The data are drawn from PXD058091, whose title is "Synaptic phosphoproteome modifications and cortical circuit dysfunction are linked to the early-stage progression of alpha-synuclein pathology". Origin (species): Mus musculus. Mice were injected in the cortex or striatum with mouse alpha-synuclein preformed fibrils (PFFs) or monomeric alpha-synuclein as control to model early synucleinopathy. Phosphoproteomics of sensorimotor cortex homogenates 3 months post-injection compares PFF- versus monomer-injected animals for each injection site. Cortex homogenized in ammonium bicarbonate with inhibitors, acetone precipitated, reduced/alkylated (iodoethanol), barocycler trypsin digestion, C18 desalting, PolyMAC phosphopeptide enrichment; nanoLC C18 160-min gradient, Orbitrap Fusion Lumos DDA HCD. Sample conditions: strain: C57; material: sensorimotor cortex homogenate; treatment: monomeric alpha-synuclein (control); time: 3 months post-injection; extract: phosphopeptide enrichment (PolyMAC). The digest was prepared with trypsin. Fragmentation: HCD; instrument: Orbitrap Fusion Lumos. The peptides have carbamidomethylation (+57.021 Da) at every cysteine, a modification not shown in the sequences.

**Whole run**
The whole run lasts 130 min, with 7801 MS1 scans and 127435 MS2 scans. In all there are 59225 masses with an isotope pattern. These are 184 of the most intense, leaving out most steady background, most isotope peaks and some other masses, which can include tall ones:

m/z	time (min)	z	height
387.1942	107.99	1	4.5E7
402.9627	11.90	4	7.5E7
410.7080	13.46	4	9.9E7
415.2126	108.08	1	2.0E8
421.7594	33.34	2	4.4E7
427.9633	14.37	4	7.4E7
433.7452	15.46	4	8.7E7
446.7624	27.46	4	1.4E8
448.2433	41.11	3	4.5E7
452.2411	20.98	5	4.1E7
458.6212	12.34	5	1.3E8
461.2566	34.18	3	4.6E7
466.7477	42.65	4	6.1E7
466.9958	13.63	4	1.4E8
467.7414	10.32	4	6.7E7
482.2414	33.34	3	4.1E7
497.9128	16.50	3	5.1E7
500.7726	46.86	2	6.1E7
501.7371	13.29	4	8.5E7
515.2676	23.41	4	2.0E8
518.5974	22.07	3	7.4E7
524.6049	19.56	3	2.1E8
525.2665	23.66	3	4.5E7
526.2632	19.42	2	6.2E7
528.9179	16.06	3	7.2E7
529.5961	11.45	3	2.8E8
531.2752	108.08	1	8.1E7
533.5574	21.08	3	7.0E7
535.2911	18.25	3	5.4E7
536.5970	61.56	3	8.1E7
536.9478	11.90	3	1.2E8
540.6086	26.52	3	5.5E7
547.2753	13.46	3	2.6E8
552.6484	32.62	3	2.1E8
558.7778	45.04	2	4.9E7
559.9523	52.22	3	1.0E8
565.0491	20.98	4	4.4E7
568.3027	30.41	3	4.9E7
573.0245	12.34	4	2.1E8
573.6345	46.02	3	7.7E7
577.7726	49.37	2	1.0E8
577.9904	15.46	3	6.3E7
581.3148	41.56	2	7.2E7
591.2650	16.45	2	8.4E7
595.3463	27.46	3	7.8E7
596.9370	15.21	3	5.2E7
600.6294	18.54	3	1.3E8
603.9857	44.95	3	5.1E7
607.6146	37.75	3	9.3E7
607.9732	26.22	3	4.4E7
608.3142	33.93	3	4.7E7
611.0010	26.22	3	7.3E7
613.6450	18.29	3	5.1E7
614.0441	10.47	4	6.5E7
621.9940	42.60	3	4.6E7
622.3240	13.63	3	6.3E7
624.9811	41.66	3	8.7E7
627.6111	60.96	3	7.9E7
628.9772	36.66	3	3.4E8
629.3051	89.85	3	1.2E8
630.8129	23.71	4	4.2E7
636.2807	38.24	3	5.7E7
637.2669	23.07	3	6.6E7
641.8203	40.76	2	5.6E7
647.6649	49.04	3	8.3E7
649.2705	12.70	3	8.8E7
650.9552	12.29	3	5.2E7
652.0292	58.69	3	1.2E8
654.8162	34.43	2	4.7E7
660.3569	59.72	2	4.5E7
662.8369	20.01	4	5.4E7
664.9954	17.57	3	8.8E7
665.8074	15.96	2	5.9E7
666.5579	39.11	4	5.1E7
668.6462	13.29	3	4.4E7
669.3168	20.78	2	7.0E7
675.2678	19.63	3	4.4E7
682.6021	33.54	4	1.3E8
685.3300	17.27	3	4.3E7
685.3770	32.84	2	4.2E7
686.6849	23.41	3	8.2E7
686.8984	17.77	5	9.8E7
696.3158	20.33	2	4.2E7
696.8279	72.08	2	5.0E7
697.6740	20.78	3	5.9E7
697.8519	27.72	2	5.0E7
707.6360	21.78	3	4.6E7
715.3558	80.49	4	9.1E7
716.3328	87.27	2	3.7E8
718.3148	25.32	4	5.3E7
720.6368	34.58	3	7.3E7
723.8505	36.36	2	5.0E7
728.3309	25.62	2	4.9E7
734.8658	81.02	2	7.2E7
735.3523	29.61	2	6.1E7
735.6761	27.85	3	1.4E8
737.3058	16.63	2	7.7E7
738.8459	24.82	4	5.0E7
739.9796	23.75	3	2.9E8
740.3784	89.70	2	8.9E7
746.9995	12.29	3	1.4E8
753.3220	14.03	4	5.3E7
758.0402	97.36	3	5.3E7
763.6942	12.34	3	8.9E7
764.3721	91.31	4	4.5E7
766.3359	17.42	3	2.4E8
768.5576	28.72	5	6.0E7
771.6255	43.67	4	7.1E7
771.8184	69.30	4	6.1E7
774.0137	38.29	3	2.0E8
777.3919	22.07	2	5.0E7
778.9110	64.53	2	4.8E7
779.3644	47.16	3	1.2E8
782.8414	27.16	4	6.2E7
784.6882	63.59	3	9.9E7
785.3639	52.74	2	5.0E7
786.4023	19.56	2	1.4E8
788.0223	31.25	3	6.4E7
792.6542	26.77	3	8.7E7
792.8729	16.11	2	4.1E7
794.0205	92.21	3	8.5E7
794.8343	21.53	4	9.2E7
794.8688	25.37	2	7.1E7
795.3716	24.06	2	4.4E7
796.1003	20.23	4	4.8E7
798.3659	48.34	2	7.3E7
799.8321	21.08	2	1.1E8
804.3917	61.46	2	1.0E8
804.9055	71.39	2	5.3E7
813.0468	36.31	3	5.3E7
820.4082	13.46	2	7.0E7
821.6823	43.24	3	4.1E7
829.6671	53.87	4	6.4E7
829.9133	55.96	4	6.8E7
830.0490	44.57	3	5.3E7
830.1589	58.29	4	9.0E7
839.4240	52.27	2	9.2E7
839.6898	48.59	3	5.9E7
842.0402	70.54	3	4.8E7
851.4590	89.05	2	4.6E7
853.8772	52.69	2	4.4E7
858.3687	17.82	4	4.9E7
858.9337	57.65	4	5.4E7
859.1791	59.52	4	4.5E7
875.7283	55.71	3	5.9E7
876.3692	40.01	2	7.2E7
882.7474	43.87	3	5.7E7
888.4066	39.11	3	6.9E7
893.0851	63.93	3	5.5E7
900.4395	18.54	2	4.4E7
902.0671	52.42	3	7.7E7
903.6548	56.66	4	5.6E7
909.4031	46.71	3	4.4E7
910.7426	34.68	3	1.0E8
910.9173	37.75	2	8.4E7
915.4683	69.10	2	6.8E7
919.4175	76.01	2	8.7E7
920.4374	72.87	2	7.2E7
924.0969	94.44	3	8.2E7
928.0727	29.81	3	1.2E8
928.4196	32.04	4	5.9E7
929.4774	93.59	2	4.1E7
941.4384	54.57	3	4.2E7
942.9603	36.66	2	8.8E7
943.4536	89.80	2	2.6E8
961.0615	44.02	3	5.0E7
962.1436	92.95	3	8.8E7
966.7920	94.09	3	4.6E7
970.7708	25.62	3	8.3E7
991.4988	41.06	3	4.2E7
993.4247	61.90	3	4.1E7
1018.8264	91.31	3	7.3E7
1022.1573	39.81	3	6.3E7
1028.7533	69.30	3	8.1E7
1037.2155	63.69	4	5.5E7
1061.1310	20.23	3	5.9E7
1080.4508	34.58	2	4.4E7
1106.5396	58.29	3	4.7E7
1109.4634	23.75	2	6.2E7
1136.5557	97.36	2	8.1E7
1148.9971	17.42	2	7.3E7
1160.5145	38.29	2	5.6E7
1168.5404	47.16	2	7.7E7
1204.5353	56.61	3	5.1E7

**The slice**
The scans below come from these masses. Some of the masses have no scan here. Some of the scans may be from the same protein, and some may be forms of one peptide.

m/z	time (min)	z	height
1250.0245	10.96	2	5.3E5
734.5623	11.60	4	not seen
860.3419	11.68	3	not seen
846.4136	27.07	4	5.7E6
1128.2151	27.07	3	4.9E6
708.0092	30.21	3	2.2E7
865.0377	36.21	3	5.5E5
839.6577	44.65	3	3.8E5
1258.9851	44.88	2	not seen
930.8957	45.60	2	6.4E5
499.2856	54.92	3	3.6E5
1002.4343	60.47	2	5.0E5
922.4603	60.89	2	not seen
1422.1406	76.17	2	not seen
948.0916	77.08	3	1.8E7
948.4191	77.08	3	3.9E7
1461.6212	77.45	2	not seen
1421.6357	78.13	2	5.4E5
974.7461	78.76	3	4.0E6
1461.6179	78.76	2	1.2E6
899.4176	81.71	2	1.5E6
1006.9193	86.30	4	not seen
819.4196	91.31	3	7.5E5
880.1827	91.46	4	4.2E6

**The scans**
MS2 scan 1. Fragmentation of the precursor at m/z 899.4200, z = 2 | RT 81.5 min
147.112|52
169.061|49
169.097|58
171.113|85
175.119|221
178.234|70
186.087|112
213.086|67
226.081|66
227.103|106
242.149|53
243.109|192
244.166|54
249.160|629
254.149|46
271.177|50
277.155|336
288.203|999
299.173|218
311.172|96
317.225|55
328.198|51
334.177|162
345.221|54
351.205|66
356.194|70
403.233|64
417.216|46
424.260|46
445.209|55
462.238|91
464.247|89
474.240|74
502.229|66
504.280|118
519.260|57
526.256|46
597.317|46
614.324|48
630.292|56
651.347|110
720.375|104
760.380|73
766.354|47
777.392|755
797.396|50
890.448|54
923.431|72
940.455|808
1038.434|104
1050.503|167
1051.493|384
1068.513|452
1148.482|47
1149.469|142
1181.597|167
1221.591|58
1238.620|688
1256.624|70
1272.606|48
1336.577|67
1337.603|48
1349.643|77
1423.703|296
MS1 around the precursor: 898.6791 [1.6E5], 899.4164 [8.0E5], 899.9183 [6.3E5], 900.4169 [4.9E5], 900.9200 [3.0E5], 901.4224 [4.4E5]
First choice: YLGQGLQYGS[+79.9663]FTDLR
Estimated confidence: 99%
From: Protein bassoon (Bsn, O88737)
Marked peaks: y2 at 288.203 | y8-H3PO4 at 940.455 | y7-H3PO4 at 777.392 | y11-H3PO4 at 1238.620 | a2 at 249.160 | y9-H3PO4 at 1068.513 | b2 at 277.155 | y13-H3PO4 at 1423.703 | y1 at 175.119 | int(LGQ) at 299.173 | int(GQG) at 243.109 | y10-H3PO4 at 1181.597 | b3 at 334.177 | y9-NH3 at 1149.469 | y4 at 504.280 | int(GQ) at 186.087 | y5 at 651.347 | y6-H3PO4 at 720.375 | y8 at 1038.434 | b4 at 462.238 | int(LG) at 171.113 | int(LGQG) at 356.194 | y11 at 1336.577 | b5-NH3 at 502.229 | y3 at 403.233 | b5 at 519.260 | b4-NH3 at 445.209 | int(LQ) at 242.149 | y2-NH3 at 271.177 | b6-H2O at 614.324 | y9-H2O at 1148.482

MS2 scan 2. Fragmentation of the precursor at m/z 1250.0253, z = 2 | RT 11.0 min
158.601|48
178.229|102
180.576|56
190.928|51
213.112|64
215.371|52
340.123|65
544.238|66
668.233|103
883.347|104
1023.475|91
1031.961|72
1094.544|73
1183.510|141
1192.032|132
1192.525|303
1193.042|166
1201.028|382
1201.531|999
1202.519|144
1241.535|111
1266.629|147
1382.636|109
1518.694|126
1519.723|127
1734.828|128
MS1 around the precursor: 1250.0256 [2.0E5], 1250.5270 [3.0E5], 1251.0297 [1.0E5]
First choice: HSDS[+79.9663]GSDSKHDATASSSTTAAATAR
Estimated confidence: 20%
Also possible: HSDSGS[+79.9663]DSKHDATASSSTTAAATAR, probability 20%; HSDSGSDS[+79.9663]KHDATASSSTTAAATAR, probability 10%
From: Protein bassoon (Bsn, O88737), if the peptide is right
Marked peaks for the first candidate: precursor-H3PO4++ iso1 at 1201.531 | precursor-H3PO4++ at 1201.028 | y14 at 1266.629 | y16 at 1518.694 | b9-H3PO4 at 883.347 | b7-H3PO4 at 668.233 | y12 at 1094.544 | b3 at 340.123

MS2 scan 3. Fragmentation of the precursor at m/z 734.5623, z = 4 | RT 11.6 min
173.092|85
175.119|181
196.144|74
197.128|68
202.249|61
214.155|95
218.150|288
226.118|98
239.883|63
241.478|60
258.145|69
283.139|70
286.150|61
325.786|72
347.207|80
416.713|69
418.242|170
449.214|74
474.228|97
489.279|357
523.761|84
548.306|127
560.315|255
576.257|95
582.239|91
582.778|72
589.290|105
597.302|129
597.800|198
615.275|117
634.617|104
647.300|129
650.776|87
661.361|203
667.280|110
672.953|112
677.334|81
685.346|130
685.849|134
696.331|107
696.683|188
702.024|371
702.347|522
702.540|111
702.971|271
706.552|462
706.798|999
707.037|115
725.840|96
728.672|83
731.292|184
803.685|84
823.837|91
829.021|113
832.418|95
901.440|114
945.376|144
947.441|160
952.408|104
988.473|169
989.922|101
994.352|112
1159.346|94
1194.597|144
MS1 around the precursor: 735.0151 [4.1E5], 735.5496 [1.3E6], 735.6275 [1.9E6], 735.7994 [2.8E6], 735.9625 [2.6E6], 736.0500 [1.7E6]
First choice: unidentified

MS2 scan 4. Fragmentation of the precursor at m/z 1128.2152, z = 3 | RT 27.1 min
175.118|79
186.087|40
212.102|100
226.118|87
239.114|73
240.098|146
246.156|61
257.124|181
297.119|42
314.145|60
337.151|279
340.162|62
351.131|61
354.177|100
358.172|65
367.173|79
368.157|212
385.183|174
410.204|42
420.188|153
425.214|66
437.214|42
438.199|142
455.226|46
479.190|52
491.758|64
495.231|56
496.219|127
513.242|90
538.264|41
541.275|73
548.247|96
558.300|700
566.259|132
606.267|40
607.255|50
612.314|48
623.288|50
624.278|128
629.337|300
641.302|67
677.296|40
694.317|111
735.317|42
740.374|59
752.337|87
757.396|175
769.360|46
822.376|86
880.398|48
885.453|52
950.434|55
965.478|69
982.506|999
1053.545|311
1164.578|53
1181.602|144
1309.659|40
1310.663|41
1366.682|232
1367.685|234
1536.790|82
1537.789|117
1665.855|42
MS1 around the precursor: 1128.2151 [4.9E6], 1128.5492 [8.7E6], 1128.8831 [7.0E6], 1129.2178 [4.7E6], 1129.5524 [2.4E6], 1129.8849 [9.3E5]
First choice: [-17.0265]-QPQTQQQQQQQQQQQGLGQQAPQQAPSQAR
Estimated confidence: 99%
From: Protein bassoon (Bsn, O88737)
Marked peaks: y9 at 982.506 | y5 at 558.300 | y10 at 1053.545 | y6 at 629.337 | b3 at 337.151 | y13 iso1 at 1367.685 | y13 at 1366.682 | int(QQ) at 257.124 | y7 at 757.396 | int(QQQ) at 385.183 | b4-H2O at 420.188 | y11 at 1181.602 | b4 at 438.199 | b5 at 566.259 | y15 iso1 at 1537.789 | b6 at 694.317 | int(PQQ) at 354.177 | b5-H2O at 548.247 | int(QQQQ) at 513.242 | int(PQ) at 226.118 | b7 at 822.376 | y15 at 1536.790 | y1 at 175.118 | y5-NH3 at 541.275 | y9-NH3 at 965.478 | int(QQAP) at 425.214 | int(QTQ) at 358.172 | y9++ at 491.758 | int(QTQ-H2O) at 340.162 | y2 at 246.156 | int(QQG) at 314.145 | b8 at 950.434 | y11-NH3 at 1164.578 | y8 at 885.453 | y6-NH3 at 612.314 | int(PQTQ) at 455.226 | a4 at 410.204 | a5 at 538.264 | y12 iso1 at 1310.663 | b6-NH3 at 677.296 | int(QG) at 186.087 | y12 at 1309.659

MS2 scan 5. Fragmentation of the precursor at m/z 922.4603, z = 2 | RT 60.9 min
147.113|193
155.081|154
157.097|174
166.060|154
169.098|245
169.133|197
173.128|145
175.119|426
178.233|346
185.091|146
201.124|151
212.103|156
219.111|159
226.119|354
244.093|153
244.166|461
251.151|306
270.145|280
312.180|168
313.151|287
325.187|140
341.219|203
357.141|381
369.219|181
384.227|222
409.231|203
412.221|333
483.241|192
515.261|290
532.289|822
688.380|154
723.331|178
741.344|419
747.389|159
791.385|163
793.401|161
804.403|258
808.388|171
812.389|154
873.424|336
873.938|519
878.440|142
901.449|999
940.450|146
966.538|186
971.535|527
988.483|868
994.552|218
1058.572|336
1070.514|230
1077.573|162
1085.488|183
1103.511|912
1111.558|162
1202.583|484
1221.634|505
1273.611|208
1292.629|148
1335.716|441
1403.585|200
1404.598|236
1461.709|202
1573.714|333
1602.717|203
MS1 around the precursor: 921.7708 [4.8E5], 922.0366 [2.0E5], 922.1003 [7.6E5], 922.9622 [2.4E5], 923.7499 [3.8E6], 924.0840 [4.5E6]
First choice: SPQVLYS[+79.9663]PVSPLSPHR
Estimated confidence: 60%
Also possible: SPQVLYSPVS[+79.9663]PLSPHR, probability 35%
From: Protein bassoon (Bsn, O88737)
Marked peaks for the first candidate: y9-H2O at 971.535 | y11-H3PO4 at 1221.634 | y1 at 175.119 | y10-H3PO4 at 1058.572 | b4 at 412.221 | b3 at 313.151 | a4 at 384.227 | y3 at 409.231 | a2 at 157.097 | y2 at 312.180 | b2 at 185.091

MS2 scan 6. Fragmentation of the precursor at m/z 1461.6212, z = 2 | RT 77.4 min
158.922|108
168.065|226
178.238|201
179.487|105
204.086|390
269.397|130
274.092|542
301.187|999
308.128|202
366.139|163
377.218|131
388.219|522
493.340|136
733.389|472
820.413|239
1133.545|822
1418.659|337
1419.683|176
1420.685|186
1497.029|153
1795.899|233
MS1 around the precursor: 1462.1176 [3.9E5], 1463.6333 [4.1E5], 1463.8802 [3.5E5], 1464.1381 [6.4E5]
First choice: GYSYFTGSS[+79.9663]PPLS[+79.9663]PSTPSESPTFSPGK
Estimated confidence: 40%
Also possible: GYSYFTGS[+79.9663]SPPLS[+79.9663]PSTPSESPTFSPGK, probability 10%; GYSYFTGS[+79.9663]S[+79.9663]PPLSPSTPSESPTFSPGK, probability 5%; GYSYFT[+79.9663]GSSPPLS[+79.9663]PSTPSESPTFSPGK, probability 5%
From: Protein bassoon (Bsn, O88737), if the peptide is right
Marked peaks for the first candidate: y3 at 301.187 | y11 at 1133.545 | y4 at 388.219 | y7 at 733.389 | y8 at 820.413 | b3 at 308.128

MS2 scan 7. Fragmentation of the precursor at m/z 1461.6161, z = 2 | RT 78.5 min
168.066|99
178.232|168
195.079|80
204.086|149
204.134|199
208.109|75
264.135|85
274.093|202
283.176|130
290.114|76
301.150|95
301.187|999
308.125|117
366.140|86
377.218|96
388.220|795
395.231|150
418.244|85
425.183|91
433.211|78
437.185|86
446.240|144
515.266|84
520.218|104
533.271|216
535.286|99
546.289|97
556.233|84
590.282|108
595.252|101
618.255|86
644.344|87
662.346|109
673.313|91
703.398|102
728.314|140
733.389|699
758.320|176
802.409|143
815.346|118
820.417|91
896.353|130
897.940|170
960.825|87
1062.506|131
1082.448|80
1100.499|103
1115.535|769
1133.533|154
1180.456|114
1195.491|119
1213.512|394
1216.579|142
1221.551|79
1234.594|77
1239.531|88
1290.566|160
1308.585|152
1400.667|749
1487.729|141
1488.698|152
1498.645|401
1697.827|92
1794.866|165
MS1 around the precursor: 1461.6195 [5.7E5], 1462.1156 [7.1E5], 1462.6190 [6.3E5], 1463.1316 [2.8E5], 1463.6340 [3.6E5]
First choice: GYSYFTGSS[+79.9663]PPLSPSTPSES[+79.9663]PTFSPGK
Estimated confidence: 55%
Also possible: GYSYFT[+79.9663]GSSPPLSPSTPSES[+79.9663]PTFSPGK, probability 15%; GYSYFTGS[+79.9663]SPPLSPSTPSES[+79.9663]PTFSPGK, probability 15%; GYSYFTGSS[+79.9663]PPLSPSTPS[+79.9663]ESPTFSPGK, probability 10%
From: Protein bassoon (Bsn, O88737)
Marked peaks for the first candidate: y3 at 301.187 | y4 at 388.220 | y11-H3PO4 at 1115.535 | y14-H3PO4 at 1400.667 | y7 at 733.389 | y14 at 1498.645 | y11 at 1213.512 | y2 at 204.134 | b7-H2O at 758.320 | y18-H3PO4++ at 897.940 | int(PPLS) at 395.231 | y8-H3PO4 at 802.409 | y12-H3PO4 at 1216.579 | y3-H2O at 283.176 | y11-H2O at 1195.491 | b3 at 308.125 | y5 at 535.286 | y17-H3PO4 at 1697.827 | b5 at 618.255 | int(PTFS) at 433.211 | b3-H2O at 290.114

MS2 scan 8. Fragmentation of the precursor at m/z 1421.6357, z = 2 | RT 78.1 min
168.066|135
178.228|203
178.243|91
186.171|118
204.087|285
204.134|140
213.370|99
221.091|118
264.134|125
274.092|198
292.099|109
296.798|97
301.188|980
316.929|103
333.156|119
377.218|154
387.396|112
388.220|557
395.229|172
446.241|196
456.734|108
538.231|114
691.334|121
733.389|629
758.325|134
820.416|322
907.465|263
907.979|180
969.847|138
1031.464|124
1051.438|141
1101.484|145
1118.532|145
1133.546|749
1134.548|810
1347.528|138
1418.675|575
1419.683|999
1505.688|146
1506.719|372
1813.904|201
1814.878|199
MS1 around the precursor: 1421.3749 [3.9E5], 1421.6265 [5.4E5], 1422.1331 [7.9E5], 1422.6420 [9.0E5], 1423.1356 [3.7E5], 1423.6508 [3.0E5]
First choice: GYSYFTGSS[+79.9663]PPLSPSTPSESPTFSPGK
Estimated confidence: 50%
Also possible: GYSYFTGSSPPLS[+79.9663]PSTPSESPTFSPGK, probability 10%; GYSYFTGS[+79.9663]SPPLSPSTPSESPTFSPGK, probability 10%; GYS[+79.9663]YFTGSSPPLSPSTPSESPTFSPGK, probability 10%
From: Protein bassoon (Bsn, O88737), if the peptide is right
Marked peaks for the first candidate: y3 at 301.188 | y11 iso1 at 1134.548 | y11 at 1133.546 | y7 at 733.389 | y14 at 1418.675 | y4 at 388.220 | y8 at 820.416 | int(PPLS) at 395.229 | y15 at 1505.688 | y2 at 204.134 | b7-H2O at 758.325 | b2 at 221.091

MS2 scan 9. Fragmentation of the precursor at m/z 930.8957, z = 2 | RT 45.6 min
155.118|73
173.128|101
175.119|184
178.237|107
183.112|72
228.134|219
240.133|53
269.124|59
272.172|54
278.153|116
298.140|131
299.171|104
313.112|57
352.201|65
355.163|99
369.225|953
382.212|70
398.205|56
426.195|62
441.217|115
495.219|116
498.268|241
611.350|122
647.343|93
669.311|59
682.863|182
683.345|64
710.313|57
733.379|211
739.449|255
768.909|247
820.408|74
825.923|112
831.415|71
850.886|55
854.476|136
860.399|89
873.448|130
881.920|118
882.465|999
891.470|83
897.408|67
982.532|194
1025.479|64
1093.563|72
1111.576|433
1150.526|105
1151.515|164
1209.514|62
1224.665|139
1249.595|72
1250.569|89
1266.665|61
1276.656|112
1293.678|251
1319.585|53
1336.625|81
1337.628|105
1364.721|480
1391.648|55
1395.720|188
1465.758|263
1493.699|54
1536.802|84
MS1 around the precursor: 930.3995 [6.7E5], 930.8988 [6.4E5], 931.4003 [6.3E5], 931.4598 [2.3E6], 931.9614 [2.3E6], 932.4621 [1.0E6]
First choice: not identified

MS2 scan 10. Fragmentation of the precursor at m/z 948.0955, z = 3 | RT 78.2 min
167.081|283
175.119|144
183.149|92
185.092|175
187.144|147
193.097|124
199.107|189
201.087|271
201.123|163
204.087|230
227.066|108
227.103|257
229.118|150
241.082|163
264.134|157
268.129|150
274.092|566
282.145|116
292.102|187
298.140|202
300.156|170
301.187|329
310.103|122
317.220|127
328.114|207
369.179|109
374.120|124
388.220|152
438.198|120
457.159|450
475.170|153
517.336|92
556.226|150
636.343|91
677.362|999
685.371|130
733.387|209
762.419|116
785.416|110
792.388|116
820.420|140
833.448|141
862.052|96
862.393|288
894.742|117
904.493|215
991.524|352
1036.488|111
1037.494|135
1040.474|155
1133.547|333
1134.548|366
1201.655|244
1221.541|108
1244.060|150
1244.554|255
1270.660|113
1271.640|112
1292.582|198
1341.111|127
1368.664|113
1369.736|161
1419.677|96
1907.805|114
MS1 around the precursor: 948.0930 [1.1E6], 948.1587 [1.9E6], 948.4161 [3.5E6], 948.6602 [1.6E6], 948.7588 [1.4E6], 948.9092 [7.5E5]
First choice: GYSYFTGSSPPLS[+79.9663]PSTPSESPTFSPGK
Estimated confidence: 15%
Also possible: GYSY[+79.9663]FTGSSPPLSPSTPSESPTFSPGK, probability 15%; GY[+79.9663]SYFTGSSPPLSPSTPSESPTFSPGK, probability 15%; GYSYFTGSSPPLSPST[+79.9663]PSESPTFSPGK, probability 10%
From: Protein bassoon (Bsn, O88737), if the peptide is right
Marked peaks for the first candidate: y11 iso1 at 1134.548 | y11 at 1133.547 | y3 at 301.187 | y7 at 733.387 | y4 at 388.220 | y8 at 820.420 | y10 iso1 at 1037.494 | a2 at 193.097 | y10 at 1036.488

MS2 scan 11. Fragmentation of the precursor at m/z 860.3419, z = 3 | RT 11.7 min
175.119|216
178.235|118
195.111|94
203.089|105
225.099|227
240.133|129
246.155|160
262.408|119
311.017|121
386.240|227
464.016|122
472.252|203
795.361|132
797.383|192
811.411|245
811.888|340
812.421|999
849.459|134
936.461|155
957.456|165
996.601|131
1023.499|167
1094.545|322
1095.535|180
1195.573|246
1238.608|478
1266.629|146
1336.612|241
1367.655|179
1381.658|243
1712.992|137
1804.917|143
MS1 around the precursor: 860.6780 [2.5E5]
First choice: HSDS[+79.9663]GSDS[+79.9663]KHDATASSSTTAAATAR
Estimated confidence: 30%
Also possible: HSDSGS[+79.9663]DS[+79.9663]KHDATASSSTTAAATAR, probability 25%; HSDS[+79.9663]GS[+79.9663]DSKHDATASSSTTAAATAR, probability 25%
From: Protein bassoon (Bsn, O88737), if the peptide is right
Marked peaks for the first candidate: y12 at 1094.545 | y13 at 1195.573 | y15 at 1381.658 | b2 at 225.099 | y1 at 175.119 | y5-NH3 at 472.252 | y11 at 1023.499 | y2 at 246.155 | y10 at 936.461 | y14 at 1266.629

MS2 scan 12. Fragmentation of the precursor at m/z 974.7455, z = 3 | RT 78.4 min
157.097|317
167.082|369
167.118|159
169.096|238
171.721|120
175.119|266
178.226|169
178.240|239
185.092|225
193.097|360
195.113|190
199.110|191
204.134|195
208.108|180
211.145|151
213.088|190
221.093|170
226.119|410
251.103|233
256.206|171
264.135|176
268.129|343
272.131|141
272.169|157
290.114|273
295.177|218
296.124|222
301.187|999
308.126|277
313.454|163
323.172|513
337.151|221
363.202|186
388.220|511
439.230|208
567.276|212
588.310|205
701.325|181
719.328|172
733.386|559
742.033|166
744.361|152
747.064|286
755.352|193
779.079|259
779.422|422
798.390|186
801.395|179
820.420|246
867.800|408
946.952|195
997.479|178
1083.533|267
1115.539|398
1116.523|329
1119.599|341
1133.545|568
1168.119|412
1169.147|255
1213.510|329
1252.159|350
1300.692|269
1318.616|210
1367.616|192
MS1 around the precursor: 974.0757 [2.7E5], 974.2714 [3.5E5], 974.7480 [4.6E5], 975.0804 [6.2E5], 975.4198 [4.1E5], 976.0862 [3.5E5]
First choice: GYSYFTGSS[+79.9663]PPLS[+79.9663]PSTPSESPTFSPGK
Estimated confidence: 30%
Also possible: GYSYFT[+79.9663]GSSPPLS[+79.9663]PSTPSESPTFSPGK, probability 10%; GYSYFTGS[+79.9663]SPPLS[+79.9663]PSTPSESPTFSPGK, probability 10%; GYSYFTGSS[+79.9663]PPLSPST[+79.9663]PSESPTFSPGK, probability 10%
From: Protein bassoon (Bsn, O88737), if the peptide is right
Marked peaks for the first candidate: y3 at 301.187 | y11 at 1133.545 | y7 at 733.386 | y4 at 388.220 | y11-H2O at 1115.539 | a2 at 193.097 | y11-NH3 at 1116.523 | b3 at 308.126 | b3-H2O at 290.114 | y8 at 820.420 | y11++ at 567.276 | y2 at 204.134 | y14-NH3++ at 701.325 | b2 at 221.093 | y15-H3PO4++ at 744.361

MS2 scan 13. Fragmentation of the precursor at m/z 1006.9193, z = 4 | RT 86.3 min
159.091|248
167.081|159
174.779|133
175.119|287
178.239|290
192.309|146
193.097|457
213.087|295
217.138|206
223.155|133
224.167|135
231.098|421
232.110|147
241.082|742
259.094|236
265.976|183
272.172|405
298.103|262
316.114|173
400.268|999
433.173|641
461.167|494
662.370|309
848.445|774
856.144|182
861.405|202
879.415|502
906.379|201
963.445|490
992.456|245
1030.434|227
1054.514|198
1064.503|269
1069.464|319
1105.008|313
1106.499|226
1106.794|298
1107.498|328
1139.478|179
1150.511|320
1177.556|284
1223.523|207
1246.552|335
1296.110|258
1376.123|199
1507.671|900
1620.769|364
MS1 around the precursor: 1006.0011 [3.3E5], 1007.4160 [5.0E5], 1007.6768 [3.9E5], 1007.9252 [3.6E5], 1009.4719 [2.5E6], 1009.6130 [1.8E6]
First choice: EEGYMLDDSHCVVS[+79.9663]DSEAYHLGQEETDWFDKPR
Estimated confidence: 35%
Also possible: EEGYMLDDSHCVVSDS[+79.9663]EAYHLGQEETDWFDKPR, probability 25%; EEGYMLDDS[+79.9663]HCVVSDSEAYHLGQEETDWFDKPR, probability 25%
From: Protein bassoon (Bsn, O88737)
Marked peaks for the first candidate: y3 at 400.268 | y12 at 1507.671 | y6 at 848.445 | b2-H2O at 241.082 | y14++ at 879.415 | b4-H2O at 461.167 | a2 at 231.098 | y2 at 272.172 | y13 at 1620.769 | y5 at 662.370 | y1 at 175.119 | y8 at 1064.503 | b3-H2O at 298.103 | imm(W) at 159.091 | b2 at 259.094 | b3 at 316.114

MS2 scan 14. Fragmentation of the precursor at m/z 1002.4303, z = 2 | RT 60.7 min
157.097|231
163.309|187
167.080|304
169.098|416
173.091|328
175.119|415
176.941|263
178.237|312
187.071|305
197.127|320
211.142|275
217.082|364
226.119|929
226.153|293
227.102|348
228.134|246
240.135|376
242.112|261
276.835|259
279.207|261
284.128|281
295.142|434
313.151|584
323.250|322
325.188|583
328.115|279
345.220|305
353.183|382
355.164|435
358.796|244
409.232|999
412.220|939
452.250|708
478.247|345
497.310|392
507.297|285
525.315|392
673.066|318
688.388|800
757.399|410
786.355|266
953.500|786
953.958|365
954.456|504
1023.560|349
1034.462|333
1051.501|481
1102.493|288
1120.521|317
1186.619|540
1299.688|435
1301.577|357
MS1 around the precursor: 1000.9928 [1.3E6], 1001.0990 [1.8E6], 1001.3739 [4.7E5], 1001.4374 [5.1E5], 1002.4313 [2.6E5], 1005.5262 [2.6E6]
First choice: SPQVLYS[+79.9663]PVS[+79.9663]PLS[+79.9663]PHR
Estimated confidence: 70%
Also possible: SPQVLY[+79.9663]SPVS[+79.9663]PLS[+79.9663]PHR, probability 20%
From: Protein bassoon (Bsn, O88737)
Marked peaks for the first candidate: y3 at 409.232 | b4 at 412.220 | y6-H3PO4 at 688.388 | b3 at 313.151 | int(PQV) at 325.188 | y8-H3PO4 at 954.456 | b3-H2O at 295.142 | y1 at 175.119 | y4-H3PO4 at 478.247 | b9-NH3 at 1034.462 | b2-H2O at 167.080 | b5-H2O at 507.297 | a2 at 157.097

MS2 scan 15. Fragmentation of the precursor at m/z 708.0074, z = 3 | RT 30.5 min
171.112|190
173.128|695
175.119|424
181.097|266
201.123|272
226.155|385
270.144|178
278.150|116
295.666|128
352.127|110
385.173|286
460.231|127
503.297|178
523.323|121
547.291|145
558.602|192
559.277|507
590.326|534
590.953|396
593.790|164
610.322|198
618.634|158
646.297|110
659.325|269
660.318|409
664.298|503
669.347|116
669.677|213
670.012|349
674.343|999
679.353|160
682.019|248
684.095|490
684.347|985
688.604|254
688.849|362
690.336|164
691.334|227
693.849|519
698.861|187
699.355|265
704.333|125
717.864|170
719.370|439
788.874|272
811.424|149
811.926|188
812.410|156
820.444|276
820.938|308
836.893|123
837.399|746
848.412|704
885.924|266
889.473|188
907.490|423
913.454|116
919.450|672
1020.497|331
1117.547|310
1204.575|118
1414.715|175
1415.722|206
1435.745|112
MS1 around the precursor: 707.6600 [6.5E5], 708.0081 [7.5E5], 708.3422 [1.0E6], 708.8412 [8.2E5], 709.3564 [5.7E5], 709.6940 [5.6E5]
First choice: SLS[+79.9663]DPKPLSPTAEESAKER
Estimated confidence: 70%
Also possible: SLSDPKPLS[+79.9663]PTAEESAKER, probability 15%; S[+79.9663]LSDPKPLSPTAEESAKER, probability 15%
From: Protein bassoon (Bsn, O88737)
Marked peaks for the first candidate: y7 at 848.412 | a2 at 173.128 | y8 at 919.450 | y5 at 590.326 | y10++ at 559.277 | y6 at 719.370 | y1 at 175.119 | b9-H3PO4 at 907.490 | int(PK) at 226.155 | y9 at 1020.497 | y10 at 1117.547 | y15++ iso1 at 820.938 | b4-H3PO4 at 385.173 | y15++ at 820.444 | b2 at 201.123 | y13-NH3++ at 699.355 | y13 iso1 at 1415.722 | b6-H3PO4 at 610.322 | y15-NH3++ at 811.926 | y13-H2O++ at 698.861 | b3-H3PO4 at 270.144 | y4 at 503.297 | y13 at 1414.715 | b14-H3PO4++ at 717.864 | y11-H2O++ at 593.790 | y15-H2O++ at 811.424 | y5++ at 295.666 | y8++ at 460.231 | int(PKPLS) at 523.323 | y11 at 1204.575

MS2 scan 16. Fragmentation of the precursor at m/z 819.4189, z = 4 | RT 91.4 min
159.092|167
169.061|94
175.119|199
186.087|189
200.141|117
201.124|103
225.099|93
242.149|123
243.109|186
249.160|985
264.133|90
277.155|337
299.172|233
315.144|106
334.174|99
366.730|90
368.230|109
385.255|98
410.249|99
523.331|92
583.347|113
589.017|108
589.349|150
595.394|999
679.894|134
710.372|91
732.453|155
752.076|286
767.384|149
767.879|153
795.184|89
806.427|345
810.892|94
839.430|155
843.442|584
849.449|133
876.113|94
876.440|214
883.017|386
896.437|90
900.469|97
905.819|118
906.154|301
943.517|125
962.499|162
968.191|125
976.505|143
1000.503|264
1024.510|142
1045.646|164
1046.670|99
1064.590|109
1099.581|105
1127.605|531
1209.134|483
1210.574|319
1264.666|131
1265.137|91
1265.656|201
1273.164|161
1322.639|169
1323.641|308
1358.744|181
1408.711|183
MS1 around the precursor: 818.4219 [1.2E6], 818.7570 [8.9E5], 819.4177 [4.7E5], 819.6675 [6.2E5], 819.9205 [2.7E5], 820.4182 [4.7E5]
Relative to scan 1, this peptide measures about 1476.82 Da heavier. Shared peaks include that scan's b2, b3 and y1.
First choice: YLGQGLQYGS[+79.9663]FTDLRHPTDLLSHPLPLR
Estimated confidence: 95%
From: Protein bassoon (Bsn, O88737)
Marked peaks: y5 at 595.394 | a2 at 249.160 | y20-H3PO4++ at 1127.605 | y21-H3PO4++ at 1209.134 | y15++ at 883.017 | b2 at 277.155 | int(LGQ) at 299.172 | y1 at 175.119 | int(GQ) at 186.087 | int(GQG) at 243.109 | y9 at 1045.646 | y22-H3PO4++ at 1273.164 | y6 at 732.453 | y15+++ iso1 at 589.349 | y12++ at 679.894 | int(LQ) at 242.149 | y18++ at 1064.590 | y3-NH3 at 368.230 | y15+++ at 589.017 | int(LS) at 201.124 | y7++ at 410.249 | b3 at 334.174 | y3 at 385.255 | int(SH) at 225.099 | y9++ at 523.331 | y6++ at 366.730

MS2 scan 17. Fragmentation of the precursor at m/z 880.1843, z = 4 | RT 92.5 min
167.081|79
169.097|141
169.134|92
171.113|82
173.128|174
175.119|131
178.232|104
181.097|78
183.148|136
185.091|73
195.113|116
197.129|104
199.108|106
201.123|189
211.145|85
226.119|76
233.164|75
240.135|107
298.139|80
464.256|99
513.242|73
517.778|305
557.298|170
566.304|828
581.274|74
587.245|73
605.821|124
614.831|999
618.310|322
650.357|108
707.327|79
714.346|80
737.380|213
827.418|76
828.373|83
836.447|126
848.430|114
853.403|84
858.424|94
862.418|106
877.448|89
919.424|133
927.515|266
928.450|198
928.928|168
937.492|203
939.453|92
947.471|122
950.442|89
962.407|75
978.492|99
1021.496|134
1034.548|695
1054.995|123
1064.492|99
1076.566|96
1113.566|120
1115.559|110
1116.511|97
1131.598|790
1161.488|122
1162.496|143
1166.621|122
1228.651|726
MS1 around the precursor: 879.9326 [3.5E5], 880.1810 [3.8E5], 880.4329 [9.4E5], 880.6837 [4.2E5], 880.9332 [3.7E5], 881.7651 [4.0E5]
First choice: ISKFS[+79.9663]PIEEAKDVESDLASYPPPTVSSSLTSR
Estimated confidence: 80%
From: Protein bassoon (Bsn, O88737), if the peptide is right
Marked peaks: y12++ at 614.831 | y11++ at 566.304 | y11 at 1131.598 | y12 at 1228.651 | y10 at 1034.548 | y10++ at 517.778 | y7 at 737.380 | y9 at 937.492 | b2 at 201.123 | a2 at 173.128 | y11-H2O++ at 557.298 | int(PI-CO) at 183.148 | b16-H2O++ at 919.424 | y1 at 175.119 | y8 at 836.447 | y12-H2O++ at 605.821 | b19-H2O++ at 1054.995 | int(PP) at 195.113 | int(PT) at 199.108 | int(PI) at 211.145 | int(PT-CO) at 171.113 | int(PT-H2O) at 181.097

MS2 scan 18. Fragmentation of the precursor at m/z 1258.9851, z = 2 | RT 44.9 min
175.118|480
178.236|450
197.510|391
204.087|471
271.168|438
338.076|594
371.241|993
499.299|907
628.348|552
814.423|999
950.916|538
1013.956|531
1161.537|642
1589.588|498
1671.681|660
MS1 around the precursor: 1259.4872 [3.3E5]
First choice: SADCSVQT[+79.9663]DDEDNADWEQPVR
Estimated confidence: 75%
Also possible: S[+79.9663]ADCSVQTDDEDNADWEQPVR, probability 10%; SADCS[+79.9663]VQTDDEDNADWEQPVR, probability 5%
From: Protein bassoon (Bsn, O88737)
Marked peaks for the first candidate: y6 at 814.423 | y3 at 371.241 | y4 at 499.299 | y14-H3PO4 at 1671.681 | y5 at 628.348 | y1 at 175.118

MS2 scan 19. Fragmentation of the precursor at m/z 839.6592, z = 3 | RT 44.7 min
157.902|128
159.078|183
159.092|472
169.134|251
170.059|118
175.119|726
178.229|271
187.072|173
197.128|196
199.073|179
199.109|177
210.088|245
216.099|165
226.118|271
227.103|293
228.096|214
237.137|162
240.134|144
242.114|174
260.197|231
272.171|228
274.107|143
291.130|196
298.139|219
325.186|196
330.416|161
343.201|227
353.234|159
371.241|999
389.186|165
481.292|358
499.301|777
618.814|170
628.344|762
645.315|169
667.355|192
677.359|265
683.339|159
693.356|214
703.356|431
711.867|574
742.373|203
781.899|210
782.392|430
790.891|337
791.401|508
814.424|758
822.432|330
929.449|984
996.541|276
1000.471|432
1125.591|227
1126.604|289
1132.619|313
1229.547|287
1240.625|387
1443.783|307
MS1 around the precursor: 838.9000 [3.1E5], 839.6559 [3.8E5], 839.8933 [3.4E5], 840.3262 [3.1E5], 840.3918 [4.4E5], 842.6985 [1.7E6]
First choice: SADCS[+79.9663]VQTDDEDNADWEQPVR
Estimated confidence: 70%
Also possible: SADCSVQT[+79.9663]DDEDNADWEQPVR, probability 25%
From: Protein bassoon (Bsn, O88737)
Marked peaks for the first candidate: y3 at 371.241 | y7 at 929.449 | y4 at 499.301 | y5 at 628.344 | y6 at 814.424 | y1 at 175.119 | imm(W) at 159.092 | y8 at 1000.471 | y4-H2O at 481.292 | y10 at 1229.547 | int(QPV) at 325.186 | b2 at 159.078 | b3 at 274.107

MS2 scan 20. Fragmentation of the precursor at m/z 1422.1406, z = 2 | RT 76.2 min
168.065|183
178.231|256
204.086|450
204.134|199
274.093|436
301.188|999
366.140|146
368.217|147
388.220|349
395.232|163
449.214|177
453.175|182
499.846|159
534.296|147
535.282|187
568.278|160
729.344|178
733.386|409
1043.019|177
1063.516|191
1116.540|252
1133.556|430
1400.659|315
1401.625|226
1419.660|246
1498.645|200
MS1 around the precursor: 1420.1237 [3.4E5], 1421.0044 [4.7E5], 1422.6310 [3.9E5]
First choice: GYSYFTGSSPPLSPST[+79.9663]PSESPTFSPGK isolated at M+1
Estimated confidence: 60%
Also possible: GYSYFTGSSPPLSPS[+79.9663]TPSESPTFSPGK isolated at M+1, probability 20%; GYSYFTGSSPPLSPSTPSES[+79.9663]PTFSPGK isolated at M+1, probability 5%
From: Protein bassoon (Bsn, O88737)
Marked peaks for the first candidate: y3 at 301.188 | y11 at 1133.556 | y7 at 733.386 | y4 at 388.220 | y14-H3PO4 at 1400.659 | y11-NH3 at 1116.540 | y14 at 1498.645 | y2 at 204.134 | y5 at 535.282 | b4-H2O at 453.175

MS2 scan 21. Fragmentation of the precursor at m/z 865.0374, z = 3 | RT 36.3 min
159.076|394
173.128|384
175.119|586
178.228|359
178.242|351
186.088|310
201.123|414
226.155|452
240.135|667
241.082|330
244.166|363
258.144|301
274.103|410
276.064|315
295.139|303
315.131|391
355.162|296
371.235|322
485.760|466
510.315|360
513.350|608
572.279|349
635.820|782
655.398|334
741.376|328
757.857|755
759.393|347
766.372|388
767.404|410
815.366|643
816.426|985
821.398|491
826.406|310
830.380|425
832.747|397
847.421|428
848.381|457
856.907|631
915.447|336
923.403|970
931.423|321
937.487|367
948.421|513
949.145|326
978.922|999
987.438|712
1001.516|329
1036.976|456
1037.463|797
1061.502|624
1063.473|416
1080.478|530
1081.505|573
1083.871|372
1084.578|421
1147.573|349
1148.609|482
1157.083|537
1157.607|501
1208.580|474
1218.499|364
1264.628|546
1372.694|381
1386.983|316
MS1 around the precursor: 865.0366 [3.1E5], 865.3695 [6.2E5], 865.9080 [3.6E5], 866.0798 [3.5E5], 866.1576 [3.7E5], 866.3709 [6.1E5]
First choice: SADCSVQTDDEDNADWEQPVRR
Estimated confidence: 99%
From: Protein bassoon (Bsn, O88737)
Marked peaks: y16-NH3++ at 978.922 | y15++ at 923.403 | y10++ at 635.820 | y12++ at 757.857 | y16++ at 987.438 | y13++ at 815.366 | y1 at 175.119 | y18++ at 1080.478 | y7++ at 485.760 | y17++ at 1036.976 | y6-NH3 at 767.404 | b3 at 274.103 | b2 at 159.076 | y4-NH3 at 510.315 | y5 at 655.398 | int(EQP) at 355.162

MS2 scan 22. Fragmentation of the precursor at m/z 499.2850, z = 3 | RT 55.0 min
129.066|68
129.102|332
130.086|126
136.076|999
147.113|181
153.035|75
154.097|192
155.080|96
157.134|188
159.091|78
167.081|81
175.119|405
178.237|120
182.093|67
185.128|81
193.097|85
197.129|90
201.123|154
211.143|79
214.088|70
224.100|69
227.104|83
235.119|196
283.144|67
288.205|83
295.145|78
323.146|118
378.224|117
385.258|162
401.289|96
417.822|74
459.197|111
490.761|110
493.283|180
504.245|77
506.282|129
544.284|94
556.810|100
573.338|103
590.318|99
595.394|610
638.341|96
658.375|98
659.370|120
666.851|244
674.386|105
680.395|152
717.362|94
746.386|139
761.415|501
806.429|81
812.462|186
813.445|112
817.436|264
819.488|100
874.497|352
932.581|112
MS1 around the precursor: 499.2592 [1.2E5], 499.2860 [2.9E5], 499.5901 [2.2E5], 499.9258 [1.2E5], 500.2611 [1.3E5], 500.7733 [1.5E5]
Relative to scan 16, this peptide measures about 1778.81 Da lighter. Shared peaks include that scan's y1, y3 and y5.
First choice: HPTDLLSHPLPLR
Estimated confidence: 99%
From: Protein bassoon (Bsn, O88737)
Marked peaks: y5 at 595.394 | y1 at 175.119 | b2 at 235.119 | precursor-H2O+++ at 493.283 | y3 at 385.258 | b7-H2O at 746.386 | y8 at 932.581 | b9-H2O++ at 490.761 | y7 at 819.488 | y2 at 288.205

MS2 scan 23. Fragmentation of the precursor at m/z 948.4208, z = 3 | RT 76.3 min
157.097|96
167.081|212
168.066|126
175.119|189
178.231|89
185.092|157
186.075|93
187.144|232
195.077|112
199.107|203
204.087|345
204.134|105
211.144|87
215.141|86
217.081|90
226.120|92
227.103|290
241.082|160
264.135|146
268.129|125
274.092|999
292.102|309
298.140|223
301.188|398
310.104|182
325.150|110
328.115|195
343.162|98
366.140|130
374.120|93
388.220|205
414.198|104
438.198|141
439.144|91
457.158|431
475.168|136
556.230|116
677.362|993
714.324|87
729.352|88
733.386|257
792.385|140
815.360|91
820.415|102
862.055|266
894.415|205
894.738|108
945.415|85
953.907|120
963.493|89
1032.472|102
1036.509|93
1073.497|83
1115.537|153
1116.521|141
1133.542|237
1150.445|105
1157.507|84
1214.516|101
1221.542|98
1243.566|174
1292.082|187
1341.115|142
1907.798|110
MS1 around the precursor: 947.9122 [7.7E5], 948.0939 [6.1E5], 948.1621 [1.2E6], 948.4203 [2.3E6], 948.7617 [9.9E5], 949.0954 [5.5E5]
First choice: GYSYFTGSSPPLS[+79.9663]PSTPSESPTFSPGK isolated at M+1
Estimated confidence: 20%
Also possible: GYSYFTGSS[+79.9663]PPLSPSTPSESPTFSPGK isolated at M+1, probability 15%; GYSY[+79.9663]FTGSSPPLSPSTPSESPTFSPGK isolated at M+1, probability 10%; GY[+79.9663]SYFTGSSPPLSPSTPSESPTFSPGK isolated at M+1, probability 10%
From: Protein bassoon (Bsn, O88737), if the peptide is right
Marked peaks for the first candidate: y3 at 301.188 | y7 at 733.386 | y11 at 1133.542 | y4 at 388.220 | y11-H2O at 1115.537 | y11-NH3 at 1116.521 | y2 at 204.134 | y8 at 820.415 | y10 at 1036.509

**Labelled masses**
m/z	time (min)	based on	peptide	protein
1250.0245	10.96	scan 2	HSDS[+79.9663]GSDSKHDATASSSTTAAATAR (only a guess)	Bsn, if the peptide is right
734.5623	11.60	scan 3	no label	-
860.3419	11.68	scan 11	HSDS[+79.9663]GSDS[+79.9663]KHDATASSSTTAAATAR (only a guess)	Bsn, if the peptide is right
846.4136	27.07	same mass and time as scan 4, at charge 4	[-17.0265]-QPQTQQQQQQQQQQQGLGQQAPQQAPSQAR	Bsn
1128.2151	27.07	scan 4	[-17.0265]-QPQTQQQQQQQQQQQGLGQQAPQQAPSQAR	Bsn
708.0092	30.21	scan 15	SLS[+79.9663]DPKPLSPTAEESAKER (site uncertain)	Bsn
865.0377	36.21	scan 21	SADCSVQTDDEDNADWEQPVRR	Bsn
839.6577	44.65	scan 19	SADCS[+79.9663]VQTDDEDNADWEQPVR (site uncertain)	Bsn
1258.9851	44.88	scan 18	SADCSVQT[+79.9663]DDEDNADWEQPVR (site uncertain)	Bsn
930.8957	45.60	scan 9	no label	-
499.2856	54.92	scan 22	HPTDLLSHPLPLR	Bsn
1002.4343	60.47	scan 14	SPQVLYS[+79.9663]PVS[+79.9663]PLS[+79.9663]PHR (site uncertain)	Bsn
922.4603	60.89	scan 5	SPQVLYS[+79.9663]PVSPLSPHR (site uncertain)	Bsn
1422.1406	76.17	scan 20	GYSYFTGSSPPLSPST[+79.9663]PSESPTFSPGK isolated at M+1 (site uncertain)	Bsn
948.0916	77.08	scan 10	GYSYFTGSSPPLS[+79.9663]PSTPSESPTFSPGK (only a guess)	Bsn, if the peptide is right
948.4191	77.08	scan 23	GYSYFTGSSPPLS[+79.9663]PSTPSESPTFSPGK isolated at M+1 (only a guess)	Bsn, if the peptide is right
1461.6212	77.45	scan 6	GYSYFTGSS[+79.9663]PPLS[+79.9663]PSTPSESPTFSPGK (only a guess)	Bsn, if the peptide is right
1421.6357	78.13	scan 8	GYSYFTGSS[+79.9663]PPLSPSTPSESPTFSPGK (uncertain)	Bsn, if the peptide is right
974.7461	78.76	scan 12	GYSYFTGSS[+79.9663]PPLS[+79.9663]PSTPSESPTFSPGK (only a guess)	Bsn, if the peptide is right
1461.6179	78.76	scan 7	GYSYFTGSS[+79.9663]PPLSPSTPSES[+79.9663]PTFSPGK (site uncertain)	Bsn
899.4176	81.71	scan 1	YLGQGLQYGS[+79.9663]FTDLR	Bsn
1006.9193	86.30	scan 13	EEGYMLDDSHCVVS[+79.9663]DSEAYHLGQEETDWFDKPR (site uncertain)	Bsn
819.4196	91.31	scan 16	YLGQGLQYGS[+79.9663]FTDLRHPTDLLSHPLPLR	Bsn
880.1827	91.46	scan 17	ISKFS[+79.9663]PIEEAKDVESDLASYPPPTVSSSLTSR (uncertain)	Bsn, if the peptide is right

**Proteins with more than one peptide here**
- Scans 1, 4, 5, 7, 13, 14, 15, 16, 18, 19, 20, 21 and 22: 10 peptides of Protein bassoon (Bsn, O88737). These scans cover residues 1474-1500, 2037-2064, 2615-2636, 2799-2814, 2858-2876, 3565-3597 and 3784-3813 of its 3942 residues. Scans 2, 6, 8, 10, 11, 12, 17 and 23 may belong here too.